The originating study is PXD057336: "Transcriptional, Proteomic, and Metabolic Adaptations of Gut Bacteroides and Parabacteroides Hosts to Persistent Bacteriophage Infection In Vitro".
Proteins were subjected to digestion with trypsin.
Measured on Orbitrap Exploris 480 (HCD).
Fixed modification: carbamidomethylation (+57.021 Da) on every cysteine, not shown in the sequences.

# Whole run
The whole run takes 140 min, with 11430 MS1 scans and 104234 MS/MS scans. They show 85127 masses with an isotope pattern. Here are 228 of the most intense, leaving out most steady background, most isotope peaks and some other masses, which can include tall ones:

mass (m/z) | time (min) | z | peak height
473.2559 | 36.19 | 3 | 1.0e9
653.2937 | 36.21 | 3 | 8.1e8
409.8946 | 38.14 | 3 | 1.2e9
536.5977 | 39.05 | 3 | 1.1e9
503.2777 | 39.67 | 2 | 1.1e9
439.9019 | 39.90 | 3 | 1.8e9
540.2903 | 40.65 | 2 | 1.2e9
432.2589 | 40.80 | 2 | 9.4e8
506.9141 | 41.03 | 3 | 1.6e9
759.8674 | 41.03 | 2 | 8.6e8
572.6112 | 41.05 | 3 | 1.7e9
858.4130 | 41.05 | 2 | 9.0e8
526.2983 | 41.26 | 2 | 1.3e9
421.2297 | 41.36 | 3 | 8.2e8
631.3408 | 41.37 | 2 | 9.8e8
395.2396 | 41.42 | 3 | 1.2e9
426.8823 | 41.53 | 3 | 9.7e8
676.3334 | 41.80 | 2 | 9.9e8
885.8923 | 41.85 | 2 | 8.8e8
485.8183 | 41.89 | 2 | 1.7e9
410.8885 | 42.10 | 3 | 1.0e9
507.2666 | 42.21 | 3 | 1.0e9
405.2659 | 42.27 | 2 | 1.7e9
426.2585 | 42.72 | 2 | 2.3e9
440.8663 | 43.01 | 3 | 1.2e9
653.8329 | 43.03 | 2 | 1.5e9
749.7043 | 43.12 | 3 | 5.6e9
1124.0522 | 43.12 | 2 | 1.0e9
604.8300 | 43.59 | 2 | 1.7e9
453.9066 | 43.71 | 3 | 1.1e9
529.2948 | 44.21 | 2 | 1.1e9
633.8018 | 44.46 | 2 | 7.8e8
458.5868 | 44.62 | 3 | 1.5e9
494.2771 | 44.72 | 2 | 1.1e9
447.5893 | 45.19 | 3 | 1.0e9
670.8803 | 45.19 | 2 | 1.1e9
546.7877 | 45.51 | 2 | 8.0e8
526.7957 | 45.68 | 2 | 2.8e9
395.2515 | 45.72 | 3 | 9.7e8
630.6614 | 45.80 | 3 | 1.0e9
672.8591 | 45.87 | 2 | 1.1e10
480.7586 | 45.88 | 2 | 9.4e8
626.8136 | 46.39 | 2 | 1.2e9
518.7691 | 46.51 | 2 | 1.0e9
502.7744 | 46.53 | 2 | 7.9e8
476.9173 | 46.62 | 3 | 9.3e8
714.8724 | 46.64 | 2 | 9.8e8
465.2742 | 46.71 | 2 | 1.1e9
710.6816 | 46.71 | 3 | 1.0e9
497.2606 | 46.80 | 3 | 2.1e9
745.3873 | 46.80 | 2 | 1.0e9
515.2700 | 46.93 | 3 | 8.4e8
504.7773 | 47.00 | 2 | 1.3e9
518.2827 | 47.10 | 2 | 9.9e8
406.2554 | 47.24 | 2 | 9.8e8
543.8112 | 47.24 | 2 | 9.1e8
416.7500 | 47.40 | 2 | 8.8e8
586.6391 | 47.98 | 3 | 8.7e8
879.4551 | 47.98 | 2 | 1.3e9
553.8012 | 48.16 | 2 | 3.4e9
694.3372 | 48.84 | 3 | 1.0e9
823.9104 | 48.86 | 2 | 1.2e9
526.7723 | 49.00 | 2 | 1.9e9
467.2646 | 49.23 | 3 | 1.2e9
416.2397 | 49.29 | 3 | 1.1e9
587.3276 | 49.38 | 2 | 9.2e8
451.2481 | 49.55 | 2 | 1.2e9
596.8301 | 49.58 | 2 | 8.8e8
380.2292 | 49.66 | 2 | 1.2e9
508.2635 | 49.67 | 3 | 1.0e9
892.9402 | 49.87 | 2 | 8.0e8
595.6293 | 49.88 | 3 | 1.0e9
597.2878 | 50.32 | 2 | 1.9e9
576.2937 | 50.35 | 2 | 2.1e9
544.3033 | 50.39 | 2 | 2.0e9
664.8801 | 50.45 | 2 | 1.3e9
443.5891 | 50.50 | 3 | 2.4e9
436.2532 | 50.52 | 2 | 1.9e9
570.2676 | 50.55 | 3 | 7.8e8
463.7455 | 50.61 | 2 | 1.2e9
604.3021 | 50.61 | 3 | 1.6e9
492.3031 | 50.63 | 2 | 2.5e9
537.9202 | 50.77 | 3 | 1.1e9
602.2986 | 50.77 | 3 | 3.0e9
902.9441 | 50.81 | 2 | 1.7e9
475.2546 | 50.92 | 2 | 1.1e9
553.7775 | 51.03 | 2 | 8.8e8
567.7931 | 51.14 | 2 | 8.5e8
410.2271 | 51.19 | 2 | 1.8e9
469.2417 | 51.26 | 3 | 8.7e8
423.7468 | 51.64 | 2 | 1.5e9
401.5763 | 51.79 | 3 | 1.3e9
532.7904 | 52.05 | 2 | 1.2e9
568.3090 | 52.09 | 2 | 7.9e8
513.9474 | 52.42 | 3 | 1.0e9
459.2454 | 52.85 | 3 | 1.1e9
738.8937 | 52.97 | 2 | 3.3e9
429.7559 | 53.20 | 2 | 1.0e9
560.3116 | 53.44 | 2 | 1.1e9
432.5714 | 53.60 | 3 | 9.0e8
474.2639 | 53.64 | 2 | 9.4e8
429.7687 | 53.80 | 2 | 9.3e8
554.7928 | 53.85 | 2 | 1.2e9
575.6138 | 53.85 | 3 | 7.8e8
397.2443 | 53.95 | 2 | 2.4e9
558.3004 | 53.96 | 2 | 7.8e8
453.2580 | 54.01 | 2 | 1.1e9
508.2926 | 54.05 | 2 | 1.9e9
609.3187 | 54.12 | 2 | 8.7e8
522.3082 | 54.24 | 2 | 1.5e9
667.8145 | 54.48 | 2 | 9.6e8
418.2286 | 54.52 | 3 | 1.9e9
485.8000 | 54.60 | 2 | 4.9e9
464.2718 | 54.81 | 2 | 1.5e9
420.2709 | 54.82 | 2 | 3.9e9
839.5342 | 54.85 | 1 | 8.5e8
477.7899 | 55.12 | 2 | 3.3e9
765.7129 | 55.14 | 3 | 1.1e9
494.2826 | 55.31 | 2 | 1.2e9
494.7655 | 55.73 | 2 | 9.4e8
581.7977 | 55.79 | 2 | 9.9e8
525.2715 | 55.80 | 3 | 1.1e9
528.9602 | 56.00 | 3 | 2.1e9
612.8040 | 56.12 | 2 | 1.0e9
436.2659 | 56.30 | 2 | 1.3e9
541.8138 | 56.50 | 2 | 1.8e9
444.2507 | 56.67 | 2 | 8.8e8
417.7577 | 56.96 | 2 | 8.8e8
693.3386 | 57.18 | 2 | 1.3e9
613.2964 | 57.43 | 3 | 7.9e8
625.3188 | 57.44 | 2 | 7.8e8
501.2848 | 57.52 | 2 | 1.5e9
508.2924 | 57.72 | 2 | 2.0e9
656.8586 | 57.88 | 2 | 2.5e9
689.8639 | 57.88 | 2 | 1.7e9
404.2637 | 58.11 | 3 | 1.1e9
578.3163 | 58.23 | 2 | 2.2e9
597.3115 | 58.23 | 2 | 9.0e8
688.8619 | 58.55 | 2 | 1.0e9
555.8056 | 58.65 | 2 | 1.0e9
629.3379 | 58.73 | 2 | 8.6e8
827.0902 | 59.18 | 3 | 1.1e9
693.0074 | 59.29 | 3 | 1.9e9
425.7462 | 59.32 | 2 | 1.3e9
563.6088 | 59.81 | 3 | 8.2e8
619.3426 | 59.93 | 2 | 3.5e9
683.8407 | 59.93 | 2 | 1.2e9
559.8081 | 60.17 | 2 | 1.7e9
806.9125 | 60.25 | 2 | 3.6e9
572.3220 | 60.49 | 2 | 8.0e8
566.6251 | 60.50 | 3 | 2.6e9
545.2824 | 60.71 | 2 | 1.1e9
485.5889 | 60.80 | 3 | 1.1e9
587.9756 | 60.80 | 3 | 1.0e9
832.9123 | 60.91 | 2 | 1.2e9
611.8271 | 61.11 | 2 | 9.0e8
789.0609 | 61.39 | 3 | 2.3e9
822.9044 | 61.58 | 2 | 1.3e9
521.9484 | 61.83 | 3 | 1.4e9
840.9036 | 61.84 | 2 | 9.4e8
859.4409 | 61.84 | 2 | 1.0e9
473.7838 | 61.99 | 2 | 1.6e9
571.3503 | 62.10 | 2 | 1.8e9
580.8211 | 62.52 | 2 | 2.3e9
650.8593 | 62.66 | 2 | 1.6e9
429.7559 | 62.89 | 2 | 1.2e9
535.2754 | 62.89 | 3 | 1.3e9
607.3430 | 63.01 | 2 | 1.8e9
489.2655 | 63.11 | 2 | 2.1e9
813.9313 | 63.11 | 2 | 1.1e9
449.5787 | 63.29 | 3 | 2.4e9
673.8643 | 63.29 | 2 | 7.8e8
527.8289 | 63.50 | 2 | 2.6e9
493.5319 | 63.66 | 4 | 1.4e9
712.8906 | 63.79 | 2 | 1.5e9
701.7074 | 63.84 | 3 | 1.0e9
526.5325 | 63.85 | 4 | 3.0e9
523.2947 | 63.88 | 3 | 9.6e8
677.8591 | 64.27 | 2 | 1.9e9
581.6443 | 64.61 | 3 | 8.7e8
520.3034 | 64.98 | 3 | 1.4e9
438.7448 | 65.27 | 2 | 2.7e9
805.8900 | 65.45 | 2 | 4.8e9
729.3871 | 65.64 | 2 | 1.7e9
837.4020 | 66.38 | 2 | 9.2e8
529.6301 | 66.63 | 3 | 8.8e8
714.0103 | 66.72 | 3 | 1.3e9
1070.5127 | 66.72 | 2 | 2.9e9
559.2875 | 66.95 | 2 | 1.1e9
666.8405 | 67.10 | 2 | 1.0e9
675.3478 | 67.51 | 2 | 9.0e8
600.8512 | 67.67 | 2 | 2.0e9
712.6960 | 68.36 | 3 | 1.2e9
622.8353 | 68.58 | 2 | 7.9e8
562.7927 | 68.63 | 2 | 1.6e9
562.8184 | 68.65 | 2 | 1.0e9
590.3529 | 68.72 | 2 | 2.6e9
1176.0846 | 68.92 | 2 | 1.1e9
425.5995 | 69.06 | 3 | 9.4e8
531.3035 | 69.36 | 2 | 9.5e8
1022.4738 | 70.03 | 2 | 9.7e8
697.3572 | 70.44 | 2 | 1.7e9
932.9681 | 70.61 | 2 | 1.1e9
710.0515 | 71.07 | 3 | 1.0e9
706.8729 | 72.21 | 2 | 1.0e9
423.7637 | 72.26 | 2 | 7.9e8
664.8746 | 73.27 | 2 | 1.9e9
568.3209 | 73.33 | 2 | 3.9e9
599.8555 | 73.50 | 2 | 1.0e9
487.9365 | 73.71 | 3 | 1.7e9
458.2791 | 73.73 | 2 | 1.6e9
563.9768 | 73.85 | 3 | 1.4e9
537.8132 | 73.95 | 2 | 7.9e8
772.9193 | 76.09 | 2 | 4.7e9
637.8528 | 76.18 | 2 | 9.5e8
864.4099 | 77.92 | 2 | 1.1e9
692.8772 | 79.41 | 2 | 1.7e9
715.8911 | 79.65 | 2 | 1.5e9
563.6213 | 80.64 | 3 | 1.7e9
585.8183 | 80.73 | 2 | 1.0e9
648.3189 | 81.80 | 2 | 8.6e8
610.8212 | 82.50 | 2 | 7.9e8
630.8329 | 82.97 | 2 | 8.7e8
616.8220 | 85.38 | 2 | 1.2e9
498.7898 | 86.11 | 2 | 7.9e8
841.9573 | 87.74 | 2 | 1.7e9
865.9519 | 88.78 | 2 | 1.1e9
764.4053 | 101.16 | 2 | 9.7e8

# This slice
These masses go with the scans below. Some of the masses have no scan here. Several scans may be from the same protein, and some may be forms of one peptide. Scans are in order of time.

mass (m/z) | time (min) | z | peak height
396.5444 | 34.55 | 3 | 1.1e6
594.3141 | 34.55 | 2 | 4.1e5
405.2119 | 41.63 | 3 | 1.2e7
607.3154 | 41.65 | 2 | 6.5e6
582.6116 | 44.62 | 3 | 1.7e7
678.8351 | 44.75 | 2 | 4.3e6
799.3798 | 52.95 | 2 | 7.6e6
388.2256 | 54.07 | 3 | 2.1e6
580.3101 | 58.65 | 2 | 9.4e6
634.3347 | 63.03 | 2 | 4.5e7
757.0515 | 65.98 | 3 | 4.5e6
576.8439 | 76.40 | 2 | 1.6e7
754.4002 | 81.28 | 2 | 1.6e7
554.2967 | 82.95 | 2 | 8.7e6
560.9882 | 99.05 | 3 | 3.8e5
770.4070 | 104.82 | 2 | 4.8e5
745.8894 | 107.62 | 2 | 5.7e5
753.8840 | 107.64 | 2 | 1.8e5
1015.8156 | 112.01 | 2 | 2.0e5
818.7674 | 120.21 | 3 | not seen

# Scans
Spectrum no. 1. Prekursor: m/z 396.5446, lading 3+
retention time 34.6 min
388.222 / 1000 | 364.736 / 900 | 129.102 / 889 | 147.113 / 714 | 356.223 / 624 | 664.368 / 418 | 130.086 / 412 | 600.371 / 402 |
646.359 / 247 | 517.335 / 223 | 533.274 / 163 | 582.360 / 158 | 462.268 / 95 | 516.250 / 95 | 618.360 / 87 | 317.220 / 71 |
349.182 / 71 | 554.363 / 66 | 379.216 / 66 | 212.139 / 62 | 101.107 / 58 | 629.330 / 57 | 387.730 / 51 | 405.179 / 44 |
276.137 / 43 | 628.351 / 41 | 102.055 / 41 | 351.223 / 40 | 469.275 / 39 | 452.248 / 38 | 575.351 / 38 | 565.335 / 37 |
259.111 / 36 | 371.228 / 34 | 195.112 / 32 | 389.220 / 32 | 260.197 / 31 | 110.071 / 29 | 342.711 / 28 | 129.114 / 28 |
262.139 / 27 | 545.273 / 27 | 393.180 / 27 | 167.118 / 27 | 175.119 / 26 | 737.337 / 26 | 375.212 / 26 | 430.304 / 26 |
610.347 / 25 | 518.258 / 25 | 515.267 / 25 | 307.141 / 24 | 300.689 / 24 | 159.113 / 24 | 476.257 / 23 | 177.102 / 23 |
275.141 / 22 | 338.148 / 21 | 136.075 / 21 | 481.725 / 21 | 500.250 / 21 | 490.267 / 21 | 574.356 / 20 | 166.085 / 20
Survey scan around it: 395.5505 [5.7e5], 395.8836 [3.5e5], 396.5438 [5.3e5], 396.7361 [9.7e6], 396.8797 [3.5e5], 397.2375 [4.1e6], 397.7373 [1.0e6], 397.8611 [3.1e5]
What it could be:
1. M(ox)KAHEILSSR, probability 0.90
Peak annotations:
m/z 101.11: Imm-K
m/z 102.06: Imm-E
m/z 110.07: Imm-H
m/z 129.11: Imm-R
m/z 175.12: y1
m/z 212.14: b2-CH4SO
m/z 259.11: b2-NH3
m/z 276.14: b2
m/z 307.14: b5++
m/z 349.18: y3
m/z 375.21: parent-CH4SO+++
m/z 462.27: y4
m/z 575.35: y5
Probably mixed in: KM(ox)SLGIK [z=2] - y1 147.11, y2 260.20, y3 317.22, y4 430.30, b4 476.26, y5 517.34, b5 533.27, b6 646.36, y6 664.37

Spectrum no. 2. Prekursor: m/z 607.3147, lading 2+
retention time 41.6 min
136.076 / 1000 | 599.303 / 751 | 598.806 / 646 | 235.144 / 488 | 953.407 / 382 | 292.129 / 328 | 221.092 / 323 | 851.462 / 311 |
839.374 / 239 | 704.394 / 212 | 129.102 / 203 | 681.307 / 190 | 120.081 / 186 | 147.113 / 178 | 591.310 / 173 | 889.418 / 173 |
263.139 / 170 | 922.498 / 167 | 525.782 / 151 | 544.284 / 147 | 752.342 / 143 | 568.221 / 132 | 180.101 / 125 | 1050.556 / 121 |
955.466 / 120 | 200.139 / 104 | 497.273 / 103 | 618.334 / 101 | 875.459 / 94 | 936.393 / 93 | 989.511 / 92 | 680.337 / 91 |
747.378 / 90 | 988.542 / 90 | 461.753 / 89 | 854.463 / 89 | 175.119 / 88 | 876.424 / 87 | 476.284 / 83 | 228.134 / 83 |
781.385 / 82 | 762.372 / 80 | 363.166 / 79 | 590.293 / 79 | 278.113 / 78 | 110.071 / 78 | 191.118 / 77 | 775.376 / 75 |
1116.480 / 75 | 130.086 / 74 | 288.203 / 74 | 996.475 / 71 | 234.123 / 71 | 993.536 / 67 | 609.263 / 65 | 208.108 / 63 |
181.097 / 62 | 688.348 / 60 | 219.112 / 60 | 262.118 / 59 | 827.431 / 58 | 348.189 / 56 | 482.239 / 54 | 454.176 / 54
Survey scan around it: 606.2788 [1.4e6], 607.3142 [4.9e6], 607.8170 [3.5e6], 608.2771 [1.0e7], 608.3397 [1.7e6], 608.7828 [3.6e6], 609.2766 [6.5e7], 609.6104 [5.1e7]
What it could be:
1. YGAAFIDKNSK, probability 0.99
Peak annotations:
m/z 120.08: Imm-F
m/z 129.10: y1-H2O
m/z 130.09: y1-NH3
m/z 136.08: Imm-Y
m/z 147.11: y1
m/z 191.12: int(AF-CO)
m/z 219.11: int(AF)
m/z 221.09: b2
m/z 292.13: b3
m/z 348.19: y3
m/z 363.17: b4
m/z 461.75: y8++
m/z 476.28: y4
m/z 497.27: y9++
m/z 525.78: y10++
m/z 591.31: y5
m/z 598.81: parent-NH3++
m/z 599.30: parent-NH3++ isotope
m/z 704.39: y6
m/z 851.46: y7
m/z 922.50: y8
m/z 993.54: y9
m/z 1050.56: y10
Probably mixed in: VYNSALNM(ox)CK [z=2] - b2 263.14, y3 454.18, y4 568.22, y5 681.31, y6 752.34, y7 839.37, y9 1116.48

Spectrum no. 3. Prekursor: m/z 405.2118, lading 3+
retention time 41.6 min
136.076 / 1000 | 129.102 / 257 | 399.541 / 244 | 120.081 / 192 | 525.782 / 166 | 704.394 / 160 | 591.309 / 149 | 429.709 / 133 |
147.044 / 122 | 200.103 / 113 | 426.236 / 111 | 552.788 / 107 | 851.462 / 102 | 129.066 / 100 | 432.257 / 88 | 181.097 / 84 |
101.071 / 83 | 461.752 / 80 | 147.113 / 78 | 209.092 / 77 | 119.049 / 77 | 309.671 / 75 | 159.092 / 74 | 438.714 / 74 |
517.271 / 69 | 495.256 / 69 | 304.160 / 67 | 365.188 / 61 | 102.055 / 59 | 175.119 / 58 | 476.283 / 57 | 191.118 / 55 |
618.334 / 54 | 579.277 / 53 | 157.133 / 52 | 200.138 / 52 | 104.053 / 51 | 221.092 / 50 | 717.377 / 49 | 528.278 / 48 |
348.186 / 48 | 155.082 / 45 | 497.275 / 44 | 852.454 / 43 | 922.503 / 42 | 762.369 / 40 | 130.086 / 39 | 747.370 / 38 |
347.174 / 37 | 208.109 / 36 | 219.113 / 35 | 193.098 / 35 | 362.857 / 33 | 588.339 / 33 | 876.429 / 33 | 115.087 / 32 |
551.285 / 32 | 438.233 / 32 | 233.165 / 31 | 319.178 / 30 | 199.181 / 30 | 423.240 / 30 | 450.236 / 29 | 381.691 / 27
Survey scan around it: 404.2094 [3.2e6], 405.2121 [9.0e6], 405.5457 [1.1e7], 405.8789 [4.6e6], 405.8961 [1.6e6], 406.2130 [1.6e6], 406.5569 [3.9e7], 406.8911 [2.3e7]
Same neutral mass as scan 2, in a different charge state and at about the same time. Shared peaks include that scan's y4, y5, y6, y7, y8, y8++, y9++ and y10++.
What it could be:
1. YGAAFIDKNSK, probability 0.99
Peak annotations:
m/z 101.07: int(GA-CO)
m/z 120.08: Imm-F
m/z 129.07: int(GA)
m/z 129.10: y1-H2O
m/z 130.09: y1-NH3
m/z 136.08: Imm-Y
m/z 147.11: y1
m/z 191.12: int(AF-CO)
m/z 193.10: a2
m/z 200.10: int(GAA)
m/z 219.11: int(AF)
m/z 221.09: b2
m/z 347.17: int(GAAF)
m/z 348.19: y3
m/z 399.54: parent-NH3+++
m/z 426.24: y7++
m/z 461.75: y8++
m/z 476.28: y4
m/z 497.28: y9++
m/z 517.27: y10-NH3++
m/z 525.78: y10++
m/z 591.31: y5
m/z 704.39: y6
m/z 851.46: y7
m/z 922.50: y8

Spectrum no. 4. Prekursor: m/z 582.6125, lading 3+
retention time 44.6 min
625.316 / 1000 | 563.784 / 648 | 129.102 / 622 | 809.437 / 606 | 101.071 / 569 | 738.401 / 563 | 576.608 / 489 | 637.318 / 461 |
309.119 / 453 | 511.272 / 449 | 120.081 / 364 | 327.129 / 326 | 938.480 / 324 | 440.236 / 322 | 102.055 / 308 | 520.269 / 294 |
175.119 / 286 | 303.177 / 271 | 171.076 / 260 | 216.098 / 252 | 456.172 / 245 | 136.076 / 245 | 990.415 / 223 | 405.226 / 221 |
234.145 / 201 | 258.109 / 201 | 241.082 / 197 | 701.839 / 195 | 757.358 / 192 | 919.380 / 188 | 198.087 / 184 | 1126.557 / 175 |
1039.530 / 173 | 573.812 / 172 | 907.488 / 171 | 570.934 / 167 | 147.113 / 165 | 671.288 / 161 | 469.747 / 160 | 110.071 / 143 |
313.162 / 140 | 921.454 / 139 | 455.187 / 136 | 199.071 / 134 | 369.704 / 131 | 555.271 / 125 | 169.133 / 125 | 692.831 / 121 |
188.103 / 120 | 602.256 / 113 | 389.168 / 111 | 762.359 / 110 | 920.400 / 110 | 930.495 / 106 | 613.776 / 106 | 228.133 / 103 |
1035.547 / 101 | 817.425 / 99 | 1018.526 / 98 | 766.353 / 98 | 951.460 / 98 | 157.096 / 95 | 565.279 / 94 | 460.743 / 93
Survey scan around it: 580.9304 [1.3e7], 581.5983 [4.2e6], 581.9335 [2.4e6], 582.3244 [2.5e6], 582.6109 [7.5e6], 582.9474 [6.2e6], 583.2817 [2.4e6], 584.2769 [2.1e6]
What it could be:
1. QSQEFSTEALNAHQR, probability 0.99
Peak annotations:
m/z 101.07: a1
m/z 102.06: Imm-E
m/z 110.07: Imm-H
m/z 120.08: Imm-F
m/z 175.12: y1
m/z 188.10: a2
m/z 198.09: b2-H2O
m/z 199.07: b2-NH3
m/z 216.10: b2
m/z 228.13: int(LN)
m/z 258.11: int(QE)
m/z 303.18: y2
m/z 313.16: y5++
m/z 327.13: b3-NH3
m/z 369.70: y6++
m/z 389.17: int(STEA)
m/z 405.23: y7++
m/z 440.24: y3
m/z 455.19: b4-H2O
m/z 456.17: b4-NH3
m/z 460.74: y8-H2O++
m/z 469.75: y8++
m/z 511.27: y4
m/z 520.27: y9++
m/z 555.27: y10-NH3++
m/z 563.78: y10++
m/z 576.61: parent-H2O+++
m/z 602.26: b5-H2O
m/z 625.32: y5
m/z 637.32: y11++
m/z 692.83: y12-H2O++
m/z 701.84: y12++
m/z 738.40: y6
m/z 757.36: y13-NH3++
m/z 809.44: y7
m/z 919.38: b8-H2O
m/z 921.45: y8-NH3
m/z 938.48: y8
m/z 990.42: b9-H2O
m/z 1039.53: y9
m/z 1126.56: y10

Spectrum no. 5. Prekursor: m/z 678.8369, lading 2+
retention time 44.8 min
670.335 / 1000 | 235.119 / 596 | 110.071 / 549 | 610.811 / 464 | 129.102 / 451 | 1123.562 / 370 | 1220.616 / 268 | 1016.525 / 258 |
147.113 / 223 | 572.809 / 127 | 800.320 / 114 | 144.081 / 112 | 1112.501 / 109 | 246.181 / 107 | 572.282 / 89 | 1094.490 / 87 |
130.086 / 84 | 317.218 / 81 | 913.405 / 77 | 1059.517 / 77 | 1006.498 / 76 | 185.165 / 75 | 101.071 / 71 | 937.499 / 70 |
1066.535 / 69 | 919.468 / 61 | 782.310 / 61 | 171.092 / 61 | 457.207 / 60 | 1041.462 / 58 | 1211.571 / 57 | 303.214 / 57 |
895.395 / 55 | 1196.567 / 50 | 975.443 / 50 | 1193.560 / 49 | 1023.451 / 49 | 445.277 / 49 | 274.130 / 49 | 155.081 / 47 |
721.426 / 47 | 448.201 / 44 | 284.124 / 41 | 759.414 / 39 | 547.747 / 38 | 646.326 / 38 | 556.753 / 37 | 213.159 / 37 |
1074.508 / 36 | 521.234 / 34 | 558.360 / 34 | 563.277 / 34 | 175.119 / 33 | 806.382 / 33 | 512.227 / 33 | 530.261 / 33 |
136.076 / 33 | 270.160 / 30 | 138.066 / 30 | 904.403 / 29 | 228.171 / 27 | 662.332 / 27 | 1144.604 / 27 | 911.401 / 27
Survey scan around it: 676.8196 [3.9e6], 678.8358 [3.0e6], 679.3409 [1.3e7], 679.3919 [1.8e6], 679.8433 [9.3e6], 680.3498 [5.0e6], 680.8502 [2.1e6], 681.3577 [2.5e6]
What it could be: no reliable match
A peptide near this m/z would explain some peaks: HPGESEYLQAVK [z=2] - y1 147.11, b2 235.12, y2 246.18, y3 317.22, y4 445.28, y5 558.36, y6 721.43, b7 800.32, b8 913.41, y8 937.50, b9 1041.46, y9 1066.54, b10 1112.50, y10 1123.56, b11 1211.57, y11 1220.62

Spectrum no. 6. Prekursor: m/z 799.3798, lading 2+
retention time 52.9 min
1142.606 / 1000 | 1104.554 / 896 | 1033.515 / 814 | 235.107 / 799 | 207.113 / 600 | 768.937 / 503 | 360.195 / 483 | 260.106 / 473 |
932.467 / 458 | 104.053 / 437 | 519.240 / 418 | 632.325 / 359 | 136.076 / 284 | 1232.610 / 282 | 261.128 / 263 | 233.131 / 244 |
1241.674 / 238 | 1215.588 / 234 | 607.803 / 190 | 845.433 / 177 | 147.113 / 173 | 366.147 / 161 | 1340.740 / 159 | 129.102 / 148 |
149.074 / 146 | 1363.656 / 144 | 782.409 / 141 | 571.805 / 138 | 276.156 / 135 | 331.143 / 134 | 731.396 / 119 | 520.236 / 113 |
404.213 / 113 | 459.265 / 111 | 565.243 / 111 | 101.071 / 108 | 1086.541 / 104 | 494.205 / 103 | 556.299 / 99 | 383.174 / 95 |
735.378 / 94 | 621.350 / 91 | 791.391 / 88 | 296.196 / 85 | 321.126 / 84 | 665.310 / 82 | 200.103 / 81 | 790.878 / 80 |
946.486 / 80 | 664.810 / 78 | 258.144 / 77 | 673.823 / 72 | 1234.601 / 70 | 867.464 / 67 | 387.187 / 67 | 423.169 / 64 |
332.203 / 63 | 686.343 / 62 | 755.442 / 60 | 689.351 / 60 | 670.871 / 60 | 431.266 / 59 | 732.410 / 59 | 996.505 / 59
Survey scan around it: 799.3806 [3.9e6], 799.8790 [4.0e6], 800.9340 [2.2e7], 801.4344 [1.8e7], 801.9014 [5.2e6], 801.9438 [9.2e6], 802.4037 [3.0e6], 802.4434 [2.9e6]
What it could be:
1. AYMQATSNVIDQEK, probability 0.99
Peak annotations:
m/z 101.07: Imm-Q
m/z 104.05: Imm-M
m/z 129.10: y1-H2O
m/z 136.08: Imm-Y
m/z 147.11: y1
m/z 200.10: int(QA)
m/z 207.11: a2
m/z 235.11: b2
m/z 258.14: y2-H2O
m/z 260.11: int(MQ)
m/z 276.16: y2
m/z 331.14: int(MQA)
m/z 366.15: b3
m/z 387.19: y3-NH3
m/z 404.21: y3
m/z 423.17: int(YMQ)
m/z 494.21: b4
m/z 519.24: y4
m/z 565.24: b5
m/z 607.80: y11-H2O++
m/z 632.33: y5
m/z 731.40: y6
m/z 845.43: y7
m/z 932.47: y8
m/z 1033.52: y9
m/z 1086.54: y10-H2O
m/z 1104.55: y10
m/z 1215.59: y11-NH3
m/z 1232.61: y11
m/z 1363.66: y12

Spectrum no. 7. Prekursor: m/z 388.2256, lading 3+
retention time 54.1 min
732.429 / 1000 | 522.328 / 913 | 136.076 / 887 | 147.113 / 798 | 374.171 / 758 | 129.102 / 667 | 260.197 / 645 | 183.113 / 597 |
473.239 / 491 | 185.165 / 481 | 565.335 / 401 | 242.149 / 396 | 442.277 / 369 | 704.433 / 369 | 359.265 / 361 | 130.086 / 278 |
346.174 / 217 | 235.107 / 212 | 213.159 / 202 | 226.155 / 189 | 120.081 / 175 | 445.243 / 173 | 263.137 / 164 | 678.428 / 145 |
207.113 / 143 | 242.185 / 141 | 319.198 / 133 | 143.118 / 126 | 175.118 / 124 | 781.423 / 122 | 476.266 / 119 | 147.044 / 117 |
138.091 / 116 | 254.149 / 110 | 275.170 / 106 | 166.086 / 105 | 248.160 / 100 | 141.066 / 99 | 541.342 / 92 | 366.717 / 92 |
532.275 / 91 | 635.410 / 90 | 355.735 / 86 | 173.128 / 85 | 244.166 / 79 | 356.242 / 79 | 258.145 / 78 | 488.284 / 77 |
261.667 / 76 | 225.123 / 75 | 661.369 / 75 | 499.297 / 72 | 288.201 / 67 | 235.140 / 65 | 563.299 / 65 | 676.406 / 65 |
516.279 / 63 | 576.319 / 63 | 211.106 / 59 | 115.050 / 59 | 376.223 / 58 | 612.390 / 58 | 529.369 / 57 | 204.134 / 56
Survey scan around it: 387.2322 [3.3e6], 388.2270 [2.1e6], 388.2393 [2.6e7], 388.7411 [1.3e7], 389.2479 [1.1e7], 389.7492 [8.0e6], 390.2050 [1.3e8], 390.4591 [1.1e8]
What it could be:
1. KKQGVVLM(ox)PF, probability 0.35
Peak annotations:
m/z 120.08: Imm-F
m/z 129.10: b2++
m/z 166.09: y1
m/z 263.14: y2
m/z 346.17: y3-CH4SO
m/z 442.28: b4
m/z 499.30: b9++
m/z 541.34: b5

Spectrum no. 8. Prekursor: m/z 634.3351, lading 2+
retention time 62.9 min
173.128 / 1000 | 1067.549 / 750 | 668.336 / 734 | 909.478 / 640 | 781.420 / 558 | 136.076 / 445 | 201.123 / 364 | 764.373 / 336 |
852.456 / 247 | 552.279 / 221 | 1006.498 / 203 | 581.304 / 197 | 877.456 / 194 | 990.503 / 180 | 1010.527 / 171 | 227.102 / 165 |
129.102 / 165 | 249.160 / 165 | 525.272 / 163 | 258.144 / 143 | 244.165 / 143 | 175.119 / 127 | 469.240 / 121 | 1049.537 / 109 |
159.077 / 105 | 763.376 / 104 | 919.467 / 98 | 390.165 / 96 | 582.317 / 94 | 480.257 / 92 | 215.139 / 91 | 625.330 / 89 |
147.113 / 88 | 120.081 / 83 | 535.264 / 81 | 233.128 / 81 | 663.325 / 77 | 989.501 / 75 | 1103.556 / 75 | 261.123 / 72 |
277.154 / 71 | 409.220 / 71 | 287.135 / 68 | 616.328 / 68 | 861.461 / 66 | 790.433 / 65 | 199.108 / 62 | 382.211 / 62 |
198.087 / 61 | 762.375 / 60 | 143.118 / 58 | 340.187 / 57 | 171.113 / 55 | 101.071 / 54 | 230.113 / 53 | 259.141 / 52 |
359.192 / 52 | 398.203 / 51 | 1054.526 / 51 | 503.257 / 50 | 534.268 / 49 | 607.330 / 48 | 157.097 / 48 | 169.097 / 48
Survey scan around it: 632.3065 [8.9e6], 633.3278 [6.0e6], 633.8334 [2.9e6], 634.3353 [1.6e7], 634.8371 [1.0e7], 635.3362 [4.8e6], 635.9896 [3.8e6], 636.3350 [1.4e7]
What it could be:
1. SLGTGALSTASFR, probability 0.99
Peak annotations:
m/z 120.08: Imm-F
m/z 143.12: int(LG-CO)
m/z 159.08: int(GT)
m/z 171.11: int(LG)
m/z 173.13: a2
m/z 175.12: y1
m/z 201.12: b2
m/z 230.11: int(TGA)
m/z 258.14: b3
m/z 287.14: int(GTGA)
m/z 359.19: b4
m/z 382.21: y7-H2O++
m/z 398.20: b5-H2O
m/z 409.22: y3
m/z 469.24: b6-H2O
m/z 480.26: y4
m/z 525.27: y11-H2O++
m/z 581.30: y5
m/z 625.33: parent-H2O++
m/z 668.34: y6
m/z 781.42: y7
m/z 852.46: y8
m/z 909.48: y9
m/z 1010.53: y10
m/z 1049.54: y11-H2O
m/z 1067.55: y11

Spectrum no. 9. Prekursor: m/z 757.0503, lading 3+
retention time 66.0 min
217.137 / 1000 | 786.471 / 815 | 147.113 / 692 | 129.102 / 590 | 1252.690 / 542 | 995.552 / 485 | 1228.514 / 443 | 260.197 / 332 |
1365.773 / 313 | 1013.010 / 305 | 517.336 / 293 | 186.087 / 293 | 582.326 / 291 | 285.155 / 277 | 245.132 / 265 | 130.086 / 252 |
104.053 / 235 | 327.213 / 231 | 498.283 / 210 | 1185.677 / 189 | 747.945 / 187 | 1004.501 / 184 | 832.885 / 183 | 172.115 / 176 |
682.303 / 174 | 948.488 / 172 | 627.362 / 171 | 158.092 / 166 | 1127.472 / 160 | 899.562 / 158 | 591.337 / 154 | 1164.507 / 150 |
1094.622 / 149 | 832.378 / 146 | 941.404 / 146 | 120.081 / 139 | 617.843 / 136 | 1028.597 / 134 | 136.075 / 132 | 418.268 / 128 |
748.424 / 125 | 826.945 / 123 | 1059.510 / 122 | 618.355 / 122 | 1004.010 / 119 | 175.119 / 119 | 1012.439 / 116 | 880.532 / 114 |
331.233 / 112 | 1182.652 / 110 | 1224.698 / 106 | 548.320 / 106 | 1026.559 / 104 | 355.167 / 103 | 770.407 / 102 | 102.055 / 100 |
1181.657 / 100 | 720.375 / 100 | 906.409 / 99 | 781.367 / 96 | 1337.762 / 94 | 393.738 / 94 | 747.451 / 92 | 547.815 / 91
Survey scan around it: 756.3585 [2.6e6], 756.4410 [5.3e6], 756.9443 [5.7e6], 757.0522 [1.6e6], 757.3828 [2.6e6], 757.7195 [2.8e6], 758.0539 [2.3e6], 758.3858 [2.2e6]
What it could be:
1. MIENELDNGPQELPVESVKK, probability 0.90
Peak annotations:
m/z 102.06: Imm-E
m/z 104.05: Imm-M
m/z 129.10: y1-H2O
m/z 130.09: y1-NH3
m/z 147.11: y1
m/z 217.14: a2
m/z 245.13: b2
m/z 393.74: y7++
m/z 618.36: y11-H2O++
m/z 627.36: y11++
m/z 770.41: y14++
m/z 786.47: y7
m/z 826.95: y15++
m/z 899.56: y8
m/z 941.40: b8-H2O
m/z 948.49: y17++
m/z 1004.01: y18-H2O++
m/z 1004.50: y18-NH3++
m/z 1013.01: y18++
m/z 1028.60: y9
Probably mixed in: IGRPITLEDVSAIK [z=2] - y2 260.20, b3 327.21, y3 331.23, y4 418.27, y5 517.34, b9 995.55, b10 1094.62, b11 1181.66, y11 1185.68, b12 1252.69, b13 1365.77

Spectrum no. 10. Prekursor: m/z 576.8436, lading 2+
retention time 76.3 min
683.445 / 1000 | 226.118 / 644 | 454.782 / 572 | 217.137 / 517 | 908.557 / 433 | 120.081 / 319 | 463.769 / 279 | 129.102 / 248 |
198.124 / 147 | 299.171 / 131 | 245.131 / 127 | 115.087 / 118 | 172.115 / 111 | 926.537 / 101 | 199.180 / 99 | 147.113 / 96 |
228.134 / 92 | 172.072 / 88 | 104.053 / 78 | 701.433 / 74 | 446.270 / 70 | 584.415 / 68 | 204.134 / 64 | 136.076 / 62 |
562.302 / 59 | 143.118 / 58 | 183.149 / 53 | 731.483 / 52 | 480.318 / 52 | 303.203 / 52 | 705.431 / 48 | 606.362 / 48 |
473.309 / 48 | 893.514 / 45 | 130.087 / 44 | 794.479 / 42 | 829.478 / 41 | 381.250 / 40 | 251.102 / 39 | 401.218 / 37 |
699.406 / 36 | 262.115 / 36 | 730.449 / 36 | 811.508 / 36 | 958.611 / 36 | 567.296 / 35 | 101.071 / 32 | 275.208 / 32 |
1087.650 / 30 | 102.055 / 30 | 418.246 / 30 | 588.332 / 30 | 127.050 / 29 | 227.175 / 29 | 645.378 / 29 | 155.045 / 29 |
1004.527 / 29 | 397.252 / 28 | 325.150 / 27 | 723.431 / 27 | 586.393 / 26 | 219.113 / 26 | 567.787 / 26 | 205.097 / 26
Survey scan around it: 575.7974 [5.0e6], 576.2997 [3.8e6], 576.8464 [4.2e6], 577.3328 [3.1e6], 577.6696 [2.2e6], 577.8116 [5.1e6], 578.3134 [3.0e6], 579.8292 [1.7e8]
What it could be:
1. MLPQPLGIVGK, probability 0.99
Peak annotations:
m/z 101.07: Imm-Q
m/z 104.05: Imm-M
m/z 129.10: y1-H2O
m/z 130.09: y1-NH3
m/z 147.11: y1
m/z 198.12: int(PQ-CO)
m/z 204.13: y2
m/z 217.14: a2
m/z 226.12: int(PQ)
m/z 245.13: b2
m/z 303.20: y3
m/z 381.25: int(PLGI)
m/z 446.27: y9-NH3++
m/z 454.78: y9++
m/z 473.31: y5
m/z 480.32: int(PLGIV)
m/z 567.30: b5
m/z 586.39: y6
m/z 606.36: int(PQPLGI)
m/z 683.45: y7
m/z 794.48: y8-NH3
m/z 811.51: y8
m/z 908.56: y9
Probably mixed in: GNIGVTTENIFPVIKK [z=3] - b2 172.07, y2 275.21, y5 584.42, y6 731.48, y8 958.61, y9 1087.65

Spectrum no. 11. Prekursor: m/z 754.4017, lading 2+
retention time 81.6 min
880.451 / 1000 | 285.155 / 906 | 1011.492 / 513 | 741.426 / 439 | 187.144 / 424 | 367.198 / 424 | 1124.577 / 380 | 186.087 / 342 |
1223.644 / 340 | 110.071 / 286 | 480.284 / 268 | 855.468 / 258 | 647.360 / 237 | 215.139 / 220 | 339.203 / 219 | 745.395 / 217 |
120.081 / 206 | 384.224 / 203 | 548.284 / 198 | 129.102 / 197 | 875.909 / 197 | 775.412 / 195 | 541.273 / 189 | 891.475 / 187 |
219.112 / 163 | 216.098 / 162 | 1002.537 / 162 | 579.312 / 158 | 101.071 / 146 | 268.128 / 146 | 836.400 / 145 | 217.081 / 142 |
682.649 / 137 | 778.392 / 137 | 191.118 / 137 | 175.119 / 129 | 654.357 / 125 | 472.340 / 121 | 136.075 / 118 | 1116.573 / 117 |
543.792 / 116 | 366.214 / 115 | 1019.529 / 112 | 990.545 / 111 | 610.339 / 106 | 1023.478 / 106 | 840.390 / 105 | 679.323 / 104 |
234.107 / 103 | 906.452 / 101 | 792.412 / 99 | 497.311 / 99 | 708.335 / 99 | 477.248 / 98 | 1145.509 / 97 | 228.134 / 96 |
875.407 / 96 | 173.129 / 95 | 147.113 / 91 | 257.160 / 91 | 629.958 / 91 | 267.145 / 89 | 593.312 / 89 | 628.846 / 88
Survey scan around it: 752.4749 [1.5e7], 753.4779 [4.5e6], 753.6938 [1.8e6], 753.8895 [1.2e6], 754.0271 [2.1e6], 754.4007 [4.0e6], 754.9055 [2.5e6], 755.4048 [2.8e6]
What it could be:
1. QGVVLMPELHAVQS, probability 0.99
Peak annotations:
m/z 101.07: a1
m/z 110.07: Imm-H
m/z 186.09: b2
m/z 216.10: y2-H2O
m/z 217.08: y2-NH3
m/z 228.13: int(VQ)
m/z 234.11: y2
m/z 257.16: a3
m/z 267.15: b3-H2O
m/z 268.13: b3-NH3
m/z 285.16: b3
m/z 366.21: b4-H2O
m/z 367.20: b4-NH3
m/z 384.22: b4
m/z 477.25: int(PELH)
m/z 480.28: b5-NH3
m/z 497.31: b5
m/z 541.27: y5
m/z 543.79: b10-H2O++
m/z 548.28: int(PELHA)
m/z 579.31: b11-H2O++
m/z 610.34: b6-H2O
m/z 628.85: b12-H2O++
m/z 654.36: y6
m/z 745.40: parent-H2O++
m/z 880.45: y8
m/z 1011.49: y9
m/z 1124.58: y10
m/z 1223.64: y11

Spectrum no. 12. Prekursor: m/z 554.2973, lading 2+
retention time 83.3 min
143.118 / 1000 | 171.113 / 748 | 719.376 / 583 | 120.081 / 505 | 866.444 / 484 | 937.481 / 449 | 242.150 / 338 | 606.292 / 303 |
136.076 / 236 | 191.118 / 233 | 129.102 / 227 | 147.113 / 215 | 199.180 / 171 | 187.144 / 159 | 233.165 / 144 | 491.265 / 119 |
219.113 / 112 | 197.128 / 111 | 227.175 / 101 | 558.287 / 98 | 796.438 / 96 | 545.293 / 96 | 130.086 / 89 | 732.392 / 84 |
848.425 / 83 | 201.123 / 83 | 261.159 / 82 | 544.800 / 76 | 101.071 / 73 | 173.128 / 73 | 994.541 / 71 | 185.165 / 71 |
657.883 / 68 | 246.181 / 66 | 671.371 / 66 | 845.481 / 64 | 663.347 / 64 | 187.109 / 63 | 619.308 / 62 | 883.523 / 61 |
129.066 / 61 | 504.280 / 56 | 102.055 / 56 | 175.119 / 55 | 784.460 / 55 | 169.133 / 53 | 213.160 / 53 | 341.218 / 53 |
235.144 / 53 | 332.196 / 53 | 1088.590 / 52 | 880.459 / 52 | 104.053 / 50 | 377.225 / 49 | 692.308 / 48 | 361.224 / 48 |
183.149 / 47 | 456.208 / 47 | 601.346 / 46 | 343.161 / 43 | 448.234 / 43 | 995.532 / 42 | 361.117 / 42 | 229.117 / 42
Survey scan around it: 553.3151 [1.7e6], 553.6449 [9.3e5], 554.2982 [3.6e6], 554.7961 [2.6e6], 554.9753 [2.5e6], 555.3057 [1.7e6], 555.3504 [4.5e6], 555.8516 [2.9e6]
What it could be:
1. GLAFIDNMVK, probability 0.99
Peak annotations:
m/z 104.05: Imm-M
m/z 120.08: Imm-F
m/z 129.10: y1-H2O
m/z 130.09: y1-NH3
m/z 143.12: a2
m/z 147.11: y1
m/z 171.11: b2
m/z 191.12: int(AF-CO)
m/z 201.12: int(ID-CO)
m/z 219.11: int(AF)
m/z 229.12: int(ID)
m/z 233.17: int(FI-CO)
m/z 242.15: b3
m/z 246.18: y2
m/z 261.16: int(FI)
m/z 332.20: int(LAF)
m/z 343.16: int(IDN)
m/z 361.12: int(DNM)
m/z 377.23: y3
m/z 491.27: y4
m/z 545.29: parent-H2O++
m/z 606.29: y5
m/z 719.38: y6
m/z 848.43: y7-H2O
m/z 866.44: y7
m/z 937.48: y8
Probably mixed in: AGGYLIDKILDTAGQK [z=3] - b2 129.07, y5 504.28, y6 619.31, y7 732.39, y10 1088.59

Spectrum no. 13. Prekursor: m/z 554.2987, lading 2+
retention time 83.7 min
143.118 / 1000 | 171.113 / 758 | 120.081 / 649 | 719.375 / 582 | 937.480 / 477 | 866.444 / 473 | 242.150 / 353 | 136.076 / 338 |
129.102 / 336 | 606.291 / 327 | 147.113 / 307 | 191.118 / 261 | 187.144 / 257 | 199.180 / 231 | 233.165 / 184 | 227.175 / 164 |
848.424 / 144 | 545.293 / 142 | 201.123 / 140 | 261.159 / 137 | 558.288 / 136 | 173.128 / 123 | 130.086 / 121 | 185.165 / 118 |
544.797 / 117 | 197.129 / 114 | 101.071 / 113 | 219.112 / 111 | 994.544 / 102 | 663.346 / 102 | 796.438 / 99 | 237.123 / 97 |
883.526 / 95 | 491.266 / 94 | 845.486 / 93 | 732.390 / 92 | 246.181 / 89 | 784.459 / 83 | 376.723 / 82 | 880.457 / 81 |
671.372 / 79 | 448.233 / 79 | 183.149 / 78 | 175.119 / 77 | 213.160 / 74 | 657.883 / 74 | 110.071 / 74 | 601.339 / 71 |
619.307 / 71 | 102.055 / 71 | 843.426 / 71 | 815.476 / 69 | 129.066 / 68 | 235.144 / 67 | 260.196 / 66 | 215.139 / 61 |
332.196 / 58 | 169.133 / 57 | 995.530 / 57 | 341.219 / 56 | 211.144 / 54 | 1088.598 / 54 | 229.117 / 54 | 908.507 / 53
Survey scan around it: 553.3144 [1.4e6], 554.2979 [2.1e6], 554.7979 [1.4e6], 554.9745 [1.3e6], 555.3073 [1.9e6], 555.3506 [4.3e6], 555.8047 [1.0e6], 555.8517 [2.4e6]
The same precursor as scan 12 and at about the same time. Recurring here: scan 12's b3, y1, y2, y4, y5, y6, y7 and y8.
What it could be:
1. GLAFIDNMVK, probability 0.99
Peak annotations:
m/z 120.08: Imm-F
m/z 129.10: y1-H2O
m/z 130.09: y1-NH3
m/z 143.12: a2
m/z 147.11: y1
m/z 171.11: b2
m/z 191.12: int(AF-CO)
m/z 201.12: int(ID-CO)
m/z 219.11: int(AF)
m/z 229.12: int(ID)
m/z 233.17: int(FI-CO)
m/z 242.15: b3
m/z 246.18: y2
m/z 261.16: int(FI)
m/z 491.27: y4
m/z 545.29: parent-H2O++
m/z 606.29: y5
m/z 719.38: y6
m/z 866.44: y7
m/z 937.48: y8
Probably mixed in: AGGYLIDKILDTAGQK [z=3] - b2 129.07, y3 332.20, y6 619.31, y7 732.39, y10 1088.60

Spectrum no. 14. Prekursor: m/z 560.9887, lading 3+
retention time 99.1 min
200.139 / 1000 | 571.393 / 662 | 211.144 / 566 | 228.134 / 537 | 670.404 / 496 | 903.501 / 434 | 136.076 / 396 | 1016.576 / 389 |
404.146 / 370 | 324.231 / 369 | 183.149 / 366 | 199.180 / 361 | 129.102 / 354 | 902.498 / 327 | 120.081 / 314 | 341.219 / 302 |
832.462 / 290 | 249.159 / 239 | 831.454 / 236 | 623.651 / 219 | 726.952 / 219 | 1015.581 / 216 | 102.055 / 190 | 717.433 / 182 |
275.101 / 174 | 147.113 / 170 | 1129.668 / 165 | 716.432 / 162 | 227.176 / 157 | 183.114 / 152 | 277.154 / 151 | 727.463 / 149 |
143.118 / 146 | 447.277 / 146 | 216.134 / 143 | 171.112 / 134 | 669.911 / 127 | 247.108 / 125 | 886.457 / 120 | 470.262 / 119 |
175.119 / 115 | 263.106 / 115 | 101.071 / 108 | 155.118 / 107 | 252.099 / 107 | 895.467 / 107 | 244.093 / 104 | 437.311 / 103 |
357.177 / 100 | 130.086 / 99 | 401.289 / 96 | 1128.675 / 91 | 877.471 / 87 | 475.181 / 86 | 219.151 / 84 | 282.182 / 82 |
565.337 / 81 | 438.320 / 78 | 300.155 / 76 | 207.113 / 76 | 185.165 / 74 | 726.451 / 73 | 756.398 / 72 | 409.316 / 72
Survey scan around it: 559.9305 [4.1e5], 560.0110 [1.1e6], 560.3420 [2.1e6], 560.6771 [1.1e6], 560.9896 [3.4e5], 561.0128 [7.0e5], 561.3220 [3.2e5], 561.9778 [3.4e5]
What it could be: none found

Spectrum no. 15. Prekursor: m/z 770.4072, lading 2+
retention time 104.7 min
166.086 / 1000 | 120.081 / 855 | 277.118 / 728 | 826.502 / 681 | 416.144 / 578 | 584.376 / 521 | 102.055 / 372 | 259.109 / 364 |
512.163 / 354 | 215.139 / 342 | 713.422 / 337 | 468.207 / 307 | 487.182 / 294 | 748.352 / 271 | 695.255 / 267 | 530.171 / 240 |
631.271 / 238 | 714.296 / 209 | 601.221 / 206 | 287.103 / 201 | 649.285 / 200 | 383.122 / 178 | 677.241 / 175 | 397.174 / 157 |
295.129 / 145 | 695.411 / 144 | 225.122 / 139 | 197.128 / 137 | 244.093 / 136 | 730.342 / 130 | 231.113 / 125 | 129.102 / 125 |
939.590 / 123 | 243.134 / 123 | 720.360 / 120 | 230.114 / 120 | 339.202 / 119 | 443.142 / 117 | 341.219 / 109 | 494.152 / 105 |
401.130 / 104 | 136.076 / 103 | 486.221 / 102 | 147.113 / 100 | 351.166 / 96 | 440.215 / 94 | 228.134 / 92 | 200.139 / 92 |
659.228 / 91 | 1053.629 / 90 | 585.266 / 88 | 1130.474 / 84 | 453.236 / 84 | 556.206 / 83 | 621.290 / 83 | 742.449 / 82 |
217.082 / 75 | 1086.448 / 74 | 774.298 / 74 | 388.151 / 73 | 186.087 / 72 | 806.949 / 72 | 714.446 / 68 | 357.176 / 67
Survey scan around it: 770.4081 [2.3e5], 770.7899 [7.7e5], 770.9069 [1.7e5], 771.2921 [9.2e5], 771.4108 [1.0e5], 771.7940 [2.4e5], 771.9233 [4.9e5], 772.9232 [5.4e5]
What it could be: none found

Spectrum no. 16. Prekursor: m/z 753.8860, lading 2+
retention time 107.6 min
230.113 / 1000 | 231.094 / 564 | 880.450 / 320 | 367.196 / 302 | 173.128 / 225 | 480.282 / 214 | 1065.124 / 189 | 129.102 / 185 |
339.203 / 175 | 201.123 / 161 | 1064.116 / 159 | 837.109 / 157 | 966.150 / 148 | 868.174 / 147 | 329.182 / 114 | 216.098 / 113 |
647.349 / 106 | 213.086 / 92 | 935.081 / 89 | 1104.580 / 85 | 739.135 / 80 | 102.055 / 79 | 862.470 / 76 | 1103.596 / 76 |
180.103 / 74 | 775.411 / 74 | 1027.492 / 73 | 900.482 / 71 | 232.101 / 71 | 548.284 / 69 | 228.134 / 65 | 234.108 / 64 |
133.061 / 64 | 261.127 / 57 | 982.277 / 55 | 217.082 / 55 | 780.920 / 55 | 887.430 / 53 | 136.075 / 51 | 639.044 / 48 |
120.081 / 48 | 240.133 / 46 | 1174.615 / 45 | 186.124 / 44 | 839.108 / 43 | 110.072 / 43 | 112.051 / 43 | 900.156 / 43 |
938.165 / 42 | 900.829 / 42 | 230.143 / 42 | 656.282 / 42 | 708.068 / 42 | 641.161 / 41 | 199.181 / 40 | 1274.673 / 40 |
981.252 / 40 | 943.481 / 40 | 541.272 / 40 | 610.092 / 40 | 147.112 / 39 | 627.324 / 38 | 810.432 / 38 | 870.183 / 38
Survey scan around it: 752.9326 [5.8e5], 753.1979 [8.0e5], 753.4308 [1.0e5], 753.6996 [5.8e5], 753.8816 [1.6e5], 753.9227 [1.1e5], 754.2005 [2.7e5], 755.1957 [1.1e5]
Against scan 11, this peptide measures about 1.03 Da lighter. Recurring here: that scan's y2, y5 and y8.
What it could be:
1. (pyro)-QGVVLM(ox)PELHAVQS, probability 0.90
Peak annotations:
m/z 102.06: Imm-E
m/z 110.07: Imm-H
m/z 216.10: y2-H2O
m/z 217.08: y2-NH3
m/z 234.11: y2
m/z 240.13: a3
m/z 339.20: a4
m/z 367.20: b4
m/z 480.28: b5
m/z 541.27: y5
m/z 627.32: b6
m/z 880.45: y8
m/z 1027.49: y9
m/z 1174.62: b11

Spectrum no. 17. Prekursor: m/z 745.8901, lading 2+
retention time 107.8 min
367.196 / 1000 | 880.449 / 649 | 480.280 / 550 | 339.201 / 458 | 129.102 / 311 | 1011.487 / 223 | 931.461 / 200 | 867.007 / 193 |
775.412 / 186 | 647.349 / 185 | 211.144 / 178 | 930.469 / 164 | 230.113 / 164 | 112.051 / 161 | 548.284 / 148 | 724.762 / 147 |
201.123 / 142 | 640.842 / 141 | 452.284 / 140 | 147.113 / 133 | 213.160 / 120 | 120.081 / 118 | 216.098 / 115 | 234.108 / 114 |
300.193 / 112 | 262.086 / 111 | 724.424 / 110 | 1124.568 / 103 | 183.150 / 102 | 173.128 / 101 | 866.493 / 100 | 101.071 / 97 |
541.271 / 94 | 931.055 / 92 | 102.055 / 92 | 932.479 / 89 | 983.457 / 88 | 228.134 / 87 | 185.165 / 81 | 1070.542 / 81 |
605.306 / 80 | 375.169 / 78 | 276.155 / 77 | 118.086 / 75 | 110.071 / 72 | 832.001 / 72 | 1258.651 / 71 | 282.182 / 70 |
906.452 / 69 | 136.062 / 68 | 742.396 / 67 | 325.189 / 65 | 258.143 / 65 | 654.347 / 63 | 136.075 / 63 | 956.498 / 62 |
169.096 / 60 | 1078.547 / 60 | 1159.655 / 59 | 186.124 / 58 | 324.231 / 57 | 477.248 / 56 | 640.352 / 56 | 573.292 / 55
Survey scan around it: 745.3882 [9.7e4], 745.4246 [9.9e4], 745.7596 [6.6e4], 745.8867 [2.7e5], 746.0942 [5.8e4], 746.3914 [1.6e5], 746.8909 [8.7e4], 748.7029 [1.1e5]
Relative to scan 16, this peptide measures about 15.99 Da lighter. Recurring here: that scan's b4, b5, y2, y5 and y8. Moved by the same mass: scan 16's y9 to 1011.49.
What it could be:
1. (pyro)-QGVVLMPELHAVQS, probability 0.90
Peak annotations:
m/z 101.07: Imm-Q
m/z 102.06: Imm-E
m/z 110.07: Imm-H
m/z 216.10: y2-H2O
m/z 234.11: y2
m/z 339.20: a4
m/z 367.20: b4
m/z 452.28: a5
m/z 480.28: b5
m/z 541.27: y5
m/z 548.28: int(PELHA)
m/z 647.35: int(PELHAV)
m/z 880.45: y8
m/z 932.48: b9-H2O
m/z 1011.49: y9
m/z 1124.57: y10

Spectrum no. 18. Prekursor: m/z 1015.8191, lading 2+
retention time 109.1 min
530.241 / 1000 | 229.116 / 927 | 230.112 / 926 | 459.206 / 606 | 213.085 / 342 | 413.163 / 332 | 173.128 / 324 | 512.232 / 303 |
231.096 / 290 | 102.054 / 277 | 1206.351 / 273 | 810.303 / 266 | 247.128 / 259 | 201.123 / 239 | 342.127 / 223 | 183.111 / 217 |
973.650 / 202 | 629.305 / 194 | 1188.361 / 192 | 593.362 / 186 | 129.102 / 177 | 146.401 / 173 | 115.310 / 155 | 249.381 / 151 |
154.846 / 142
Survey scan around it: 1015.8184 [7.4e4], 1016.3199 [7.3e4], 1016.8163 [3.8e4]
What it could be: none found

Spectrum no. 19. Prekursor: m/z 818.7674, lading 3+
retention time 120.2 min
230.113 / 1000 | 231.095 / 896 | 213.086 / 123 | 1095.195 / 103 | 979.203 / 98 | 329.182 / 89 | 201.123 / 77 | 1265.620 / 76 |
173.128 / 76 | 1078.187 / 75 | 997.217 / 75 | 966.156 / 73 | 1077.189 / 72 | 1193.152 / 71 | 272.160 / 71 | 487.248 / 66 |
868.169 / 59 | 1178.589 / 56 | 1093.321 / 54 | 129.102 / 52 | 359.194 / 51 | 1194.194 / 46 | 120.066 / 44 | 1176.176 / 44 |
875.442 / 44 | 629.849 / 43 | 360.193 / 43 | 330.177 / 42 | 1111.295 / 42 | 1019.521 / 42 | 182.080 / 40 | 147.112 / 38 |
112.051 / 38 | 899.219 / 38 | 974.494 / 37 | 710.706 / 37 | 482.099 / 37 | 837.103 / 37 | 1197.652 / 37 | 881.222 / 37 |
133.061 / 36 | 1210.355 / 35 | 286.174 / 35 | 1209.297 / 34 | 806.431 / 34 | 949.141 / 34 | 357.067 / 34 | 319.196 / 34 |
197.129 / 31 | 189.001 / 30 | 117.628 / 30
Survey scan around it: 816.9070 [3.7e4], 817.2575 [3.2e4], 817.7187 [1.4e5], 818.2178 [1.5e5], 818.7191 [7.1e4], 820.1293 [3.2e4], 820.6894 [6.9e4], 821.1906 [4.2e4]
What it could be: unassigned

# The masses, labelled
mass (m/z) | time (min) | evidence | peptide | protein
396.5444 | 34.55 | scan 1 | M(ox)KAHEILSSR | DUF3352 domain-containing protein (A0A415N532)
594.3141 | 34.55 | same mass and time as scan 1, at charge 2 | M(ox)KAHEILSSR | DUF3352 domain-containing protein (A0A415N532)
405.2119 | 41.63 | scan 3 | YGAAFIDKNSK | Phosphoenolpyruvate synthase (A0AAQ0LJR5)
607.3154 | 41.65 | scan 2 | YGAAFIDKNSK | Phosphoenolpyruvate synthase (A0AAQ0LJR5)
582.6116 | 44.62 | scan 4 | QSQEFSTEALNAHQR | Phosphoenolpyruvate synthase (A0AAQ0LJR5)
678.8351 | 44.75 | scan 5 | unknown | -
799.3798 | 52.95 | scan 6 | AYMQATSNVIDQEK | Phosphoenolpyruvate synthase (A0AAQ0LJR5)
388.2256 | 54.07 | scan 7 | KKQGVVLM(ox)PF (only a guess) | a variant or close relative of Phosphoenolpyruvate synthase (A0AAQ0LJR5), if the peptide is right
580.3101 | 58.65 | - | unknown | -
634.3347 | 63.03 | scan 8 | SLGTGALSTASFR | TonB-dependent receptor (A0A414LBS4)
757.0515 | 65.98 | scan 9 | MIENELDNGPQELPVESVKK | DUF3352 domain-containing protein (A0A415N532)
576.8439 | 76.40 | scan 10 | MLPQPLGIVGK | TonB-dependent receptor (A0A414LBS4)
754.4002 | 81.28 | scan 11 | QGVVLMPELHAVQS | Phosphoenolpyruvate synthase (A0AAQ0LJR5)
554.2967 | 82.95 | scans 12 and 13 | GLAFIDNMVK | Phosphoenolpyruvate synthase (A0AAQ0LJR5)
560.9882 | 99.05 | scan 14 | unknown | -
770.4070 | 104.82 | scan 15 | unknown | -
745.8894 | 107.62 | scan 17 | (pyro)-QGVVLMPELHAVQS | Phosphoenolpyruvate synthase (A0AAQ0LJR5)
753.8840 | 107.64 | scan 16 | (pyro)-QGVVLM(ox)PELHAVQS | Phosphoenolpyruvate synthase (A0AAQ0LJR5)
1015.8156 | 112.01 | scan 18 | unknown | -
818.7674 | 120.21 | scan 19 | unknown | -

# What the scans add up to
- Scans 1 and 9: 2 peptides of DUF3352 domain-containing protein (DWZ95_15500, A0A415N532, Bacteroides intestinalis). These scans cover residues 1-20 and 314-323 of its 683 residues.
- Scans 2, 3, 4, 6, 11, 12, 13, 16 and 17: 5 peptides of Phosphoenolpyruvate synthase (DWX27_20690, A0AAQ0LJR5, Bacteroides intestinalis). These scans cover residues 197-211, 295-305, 443-452, 584-597 and 981-994 of its 994 residues. Scan 7 may belong here too.
- Scans 8 and 10: 2 peptides of TonB-dependent receptor (DW712_11095, A0A414LBS4, Bacteroides intestinalis). These scans cover residues 84-96 and 259-269 of its 670 residues.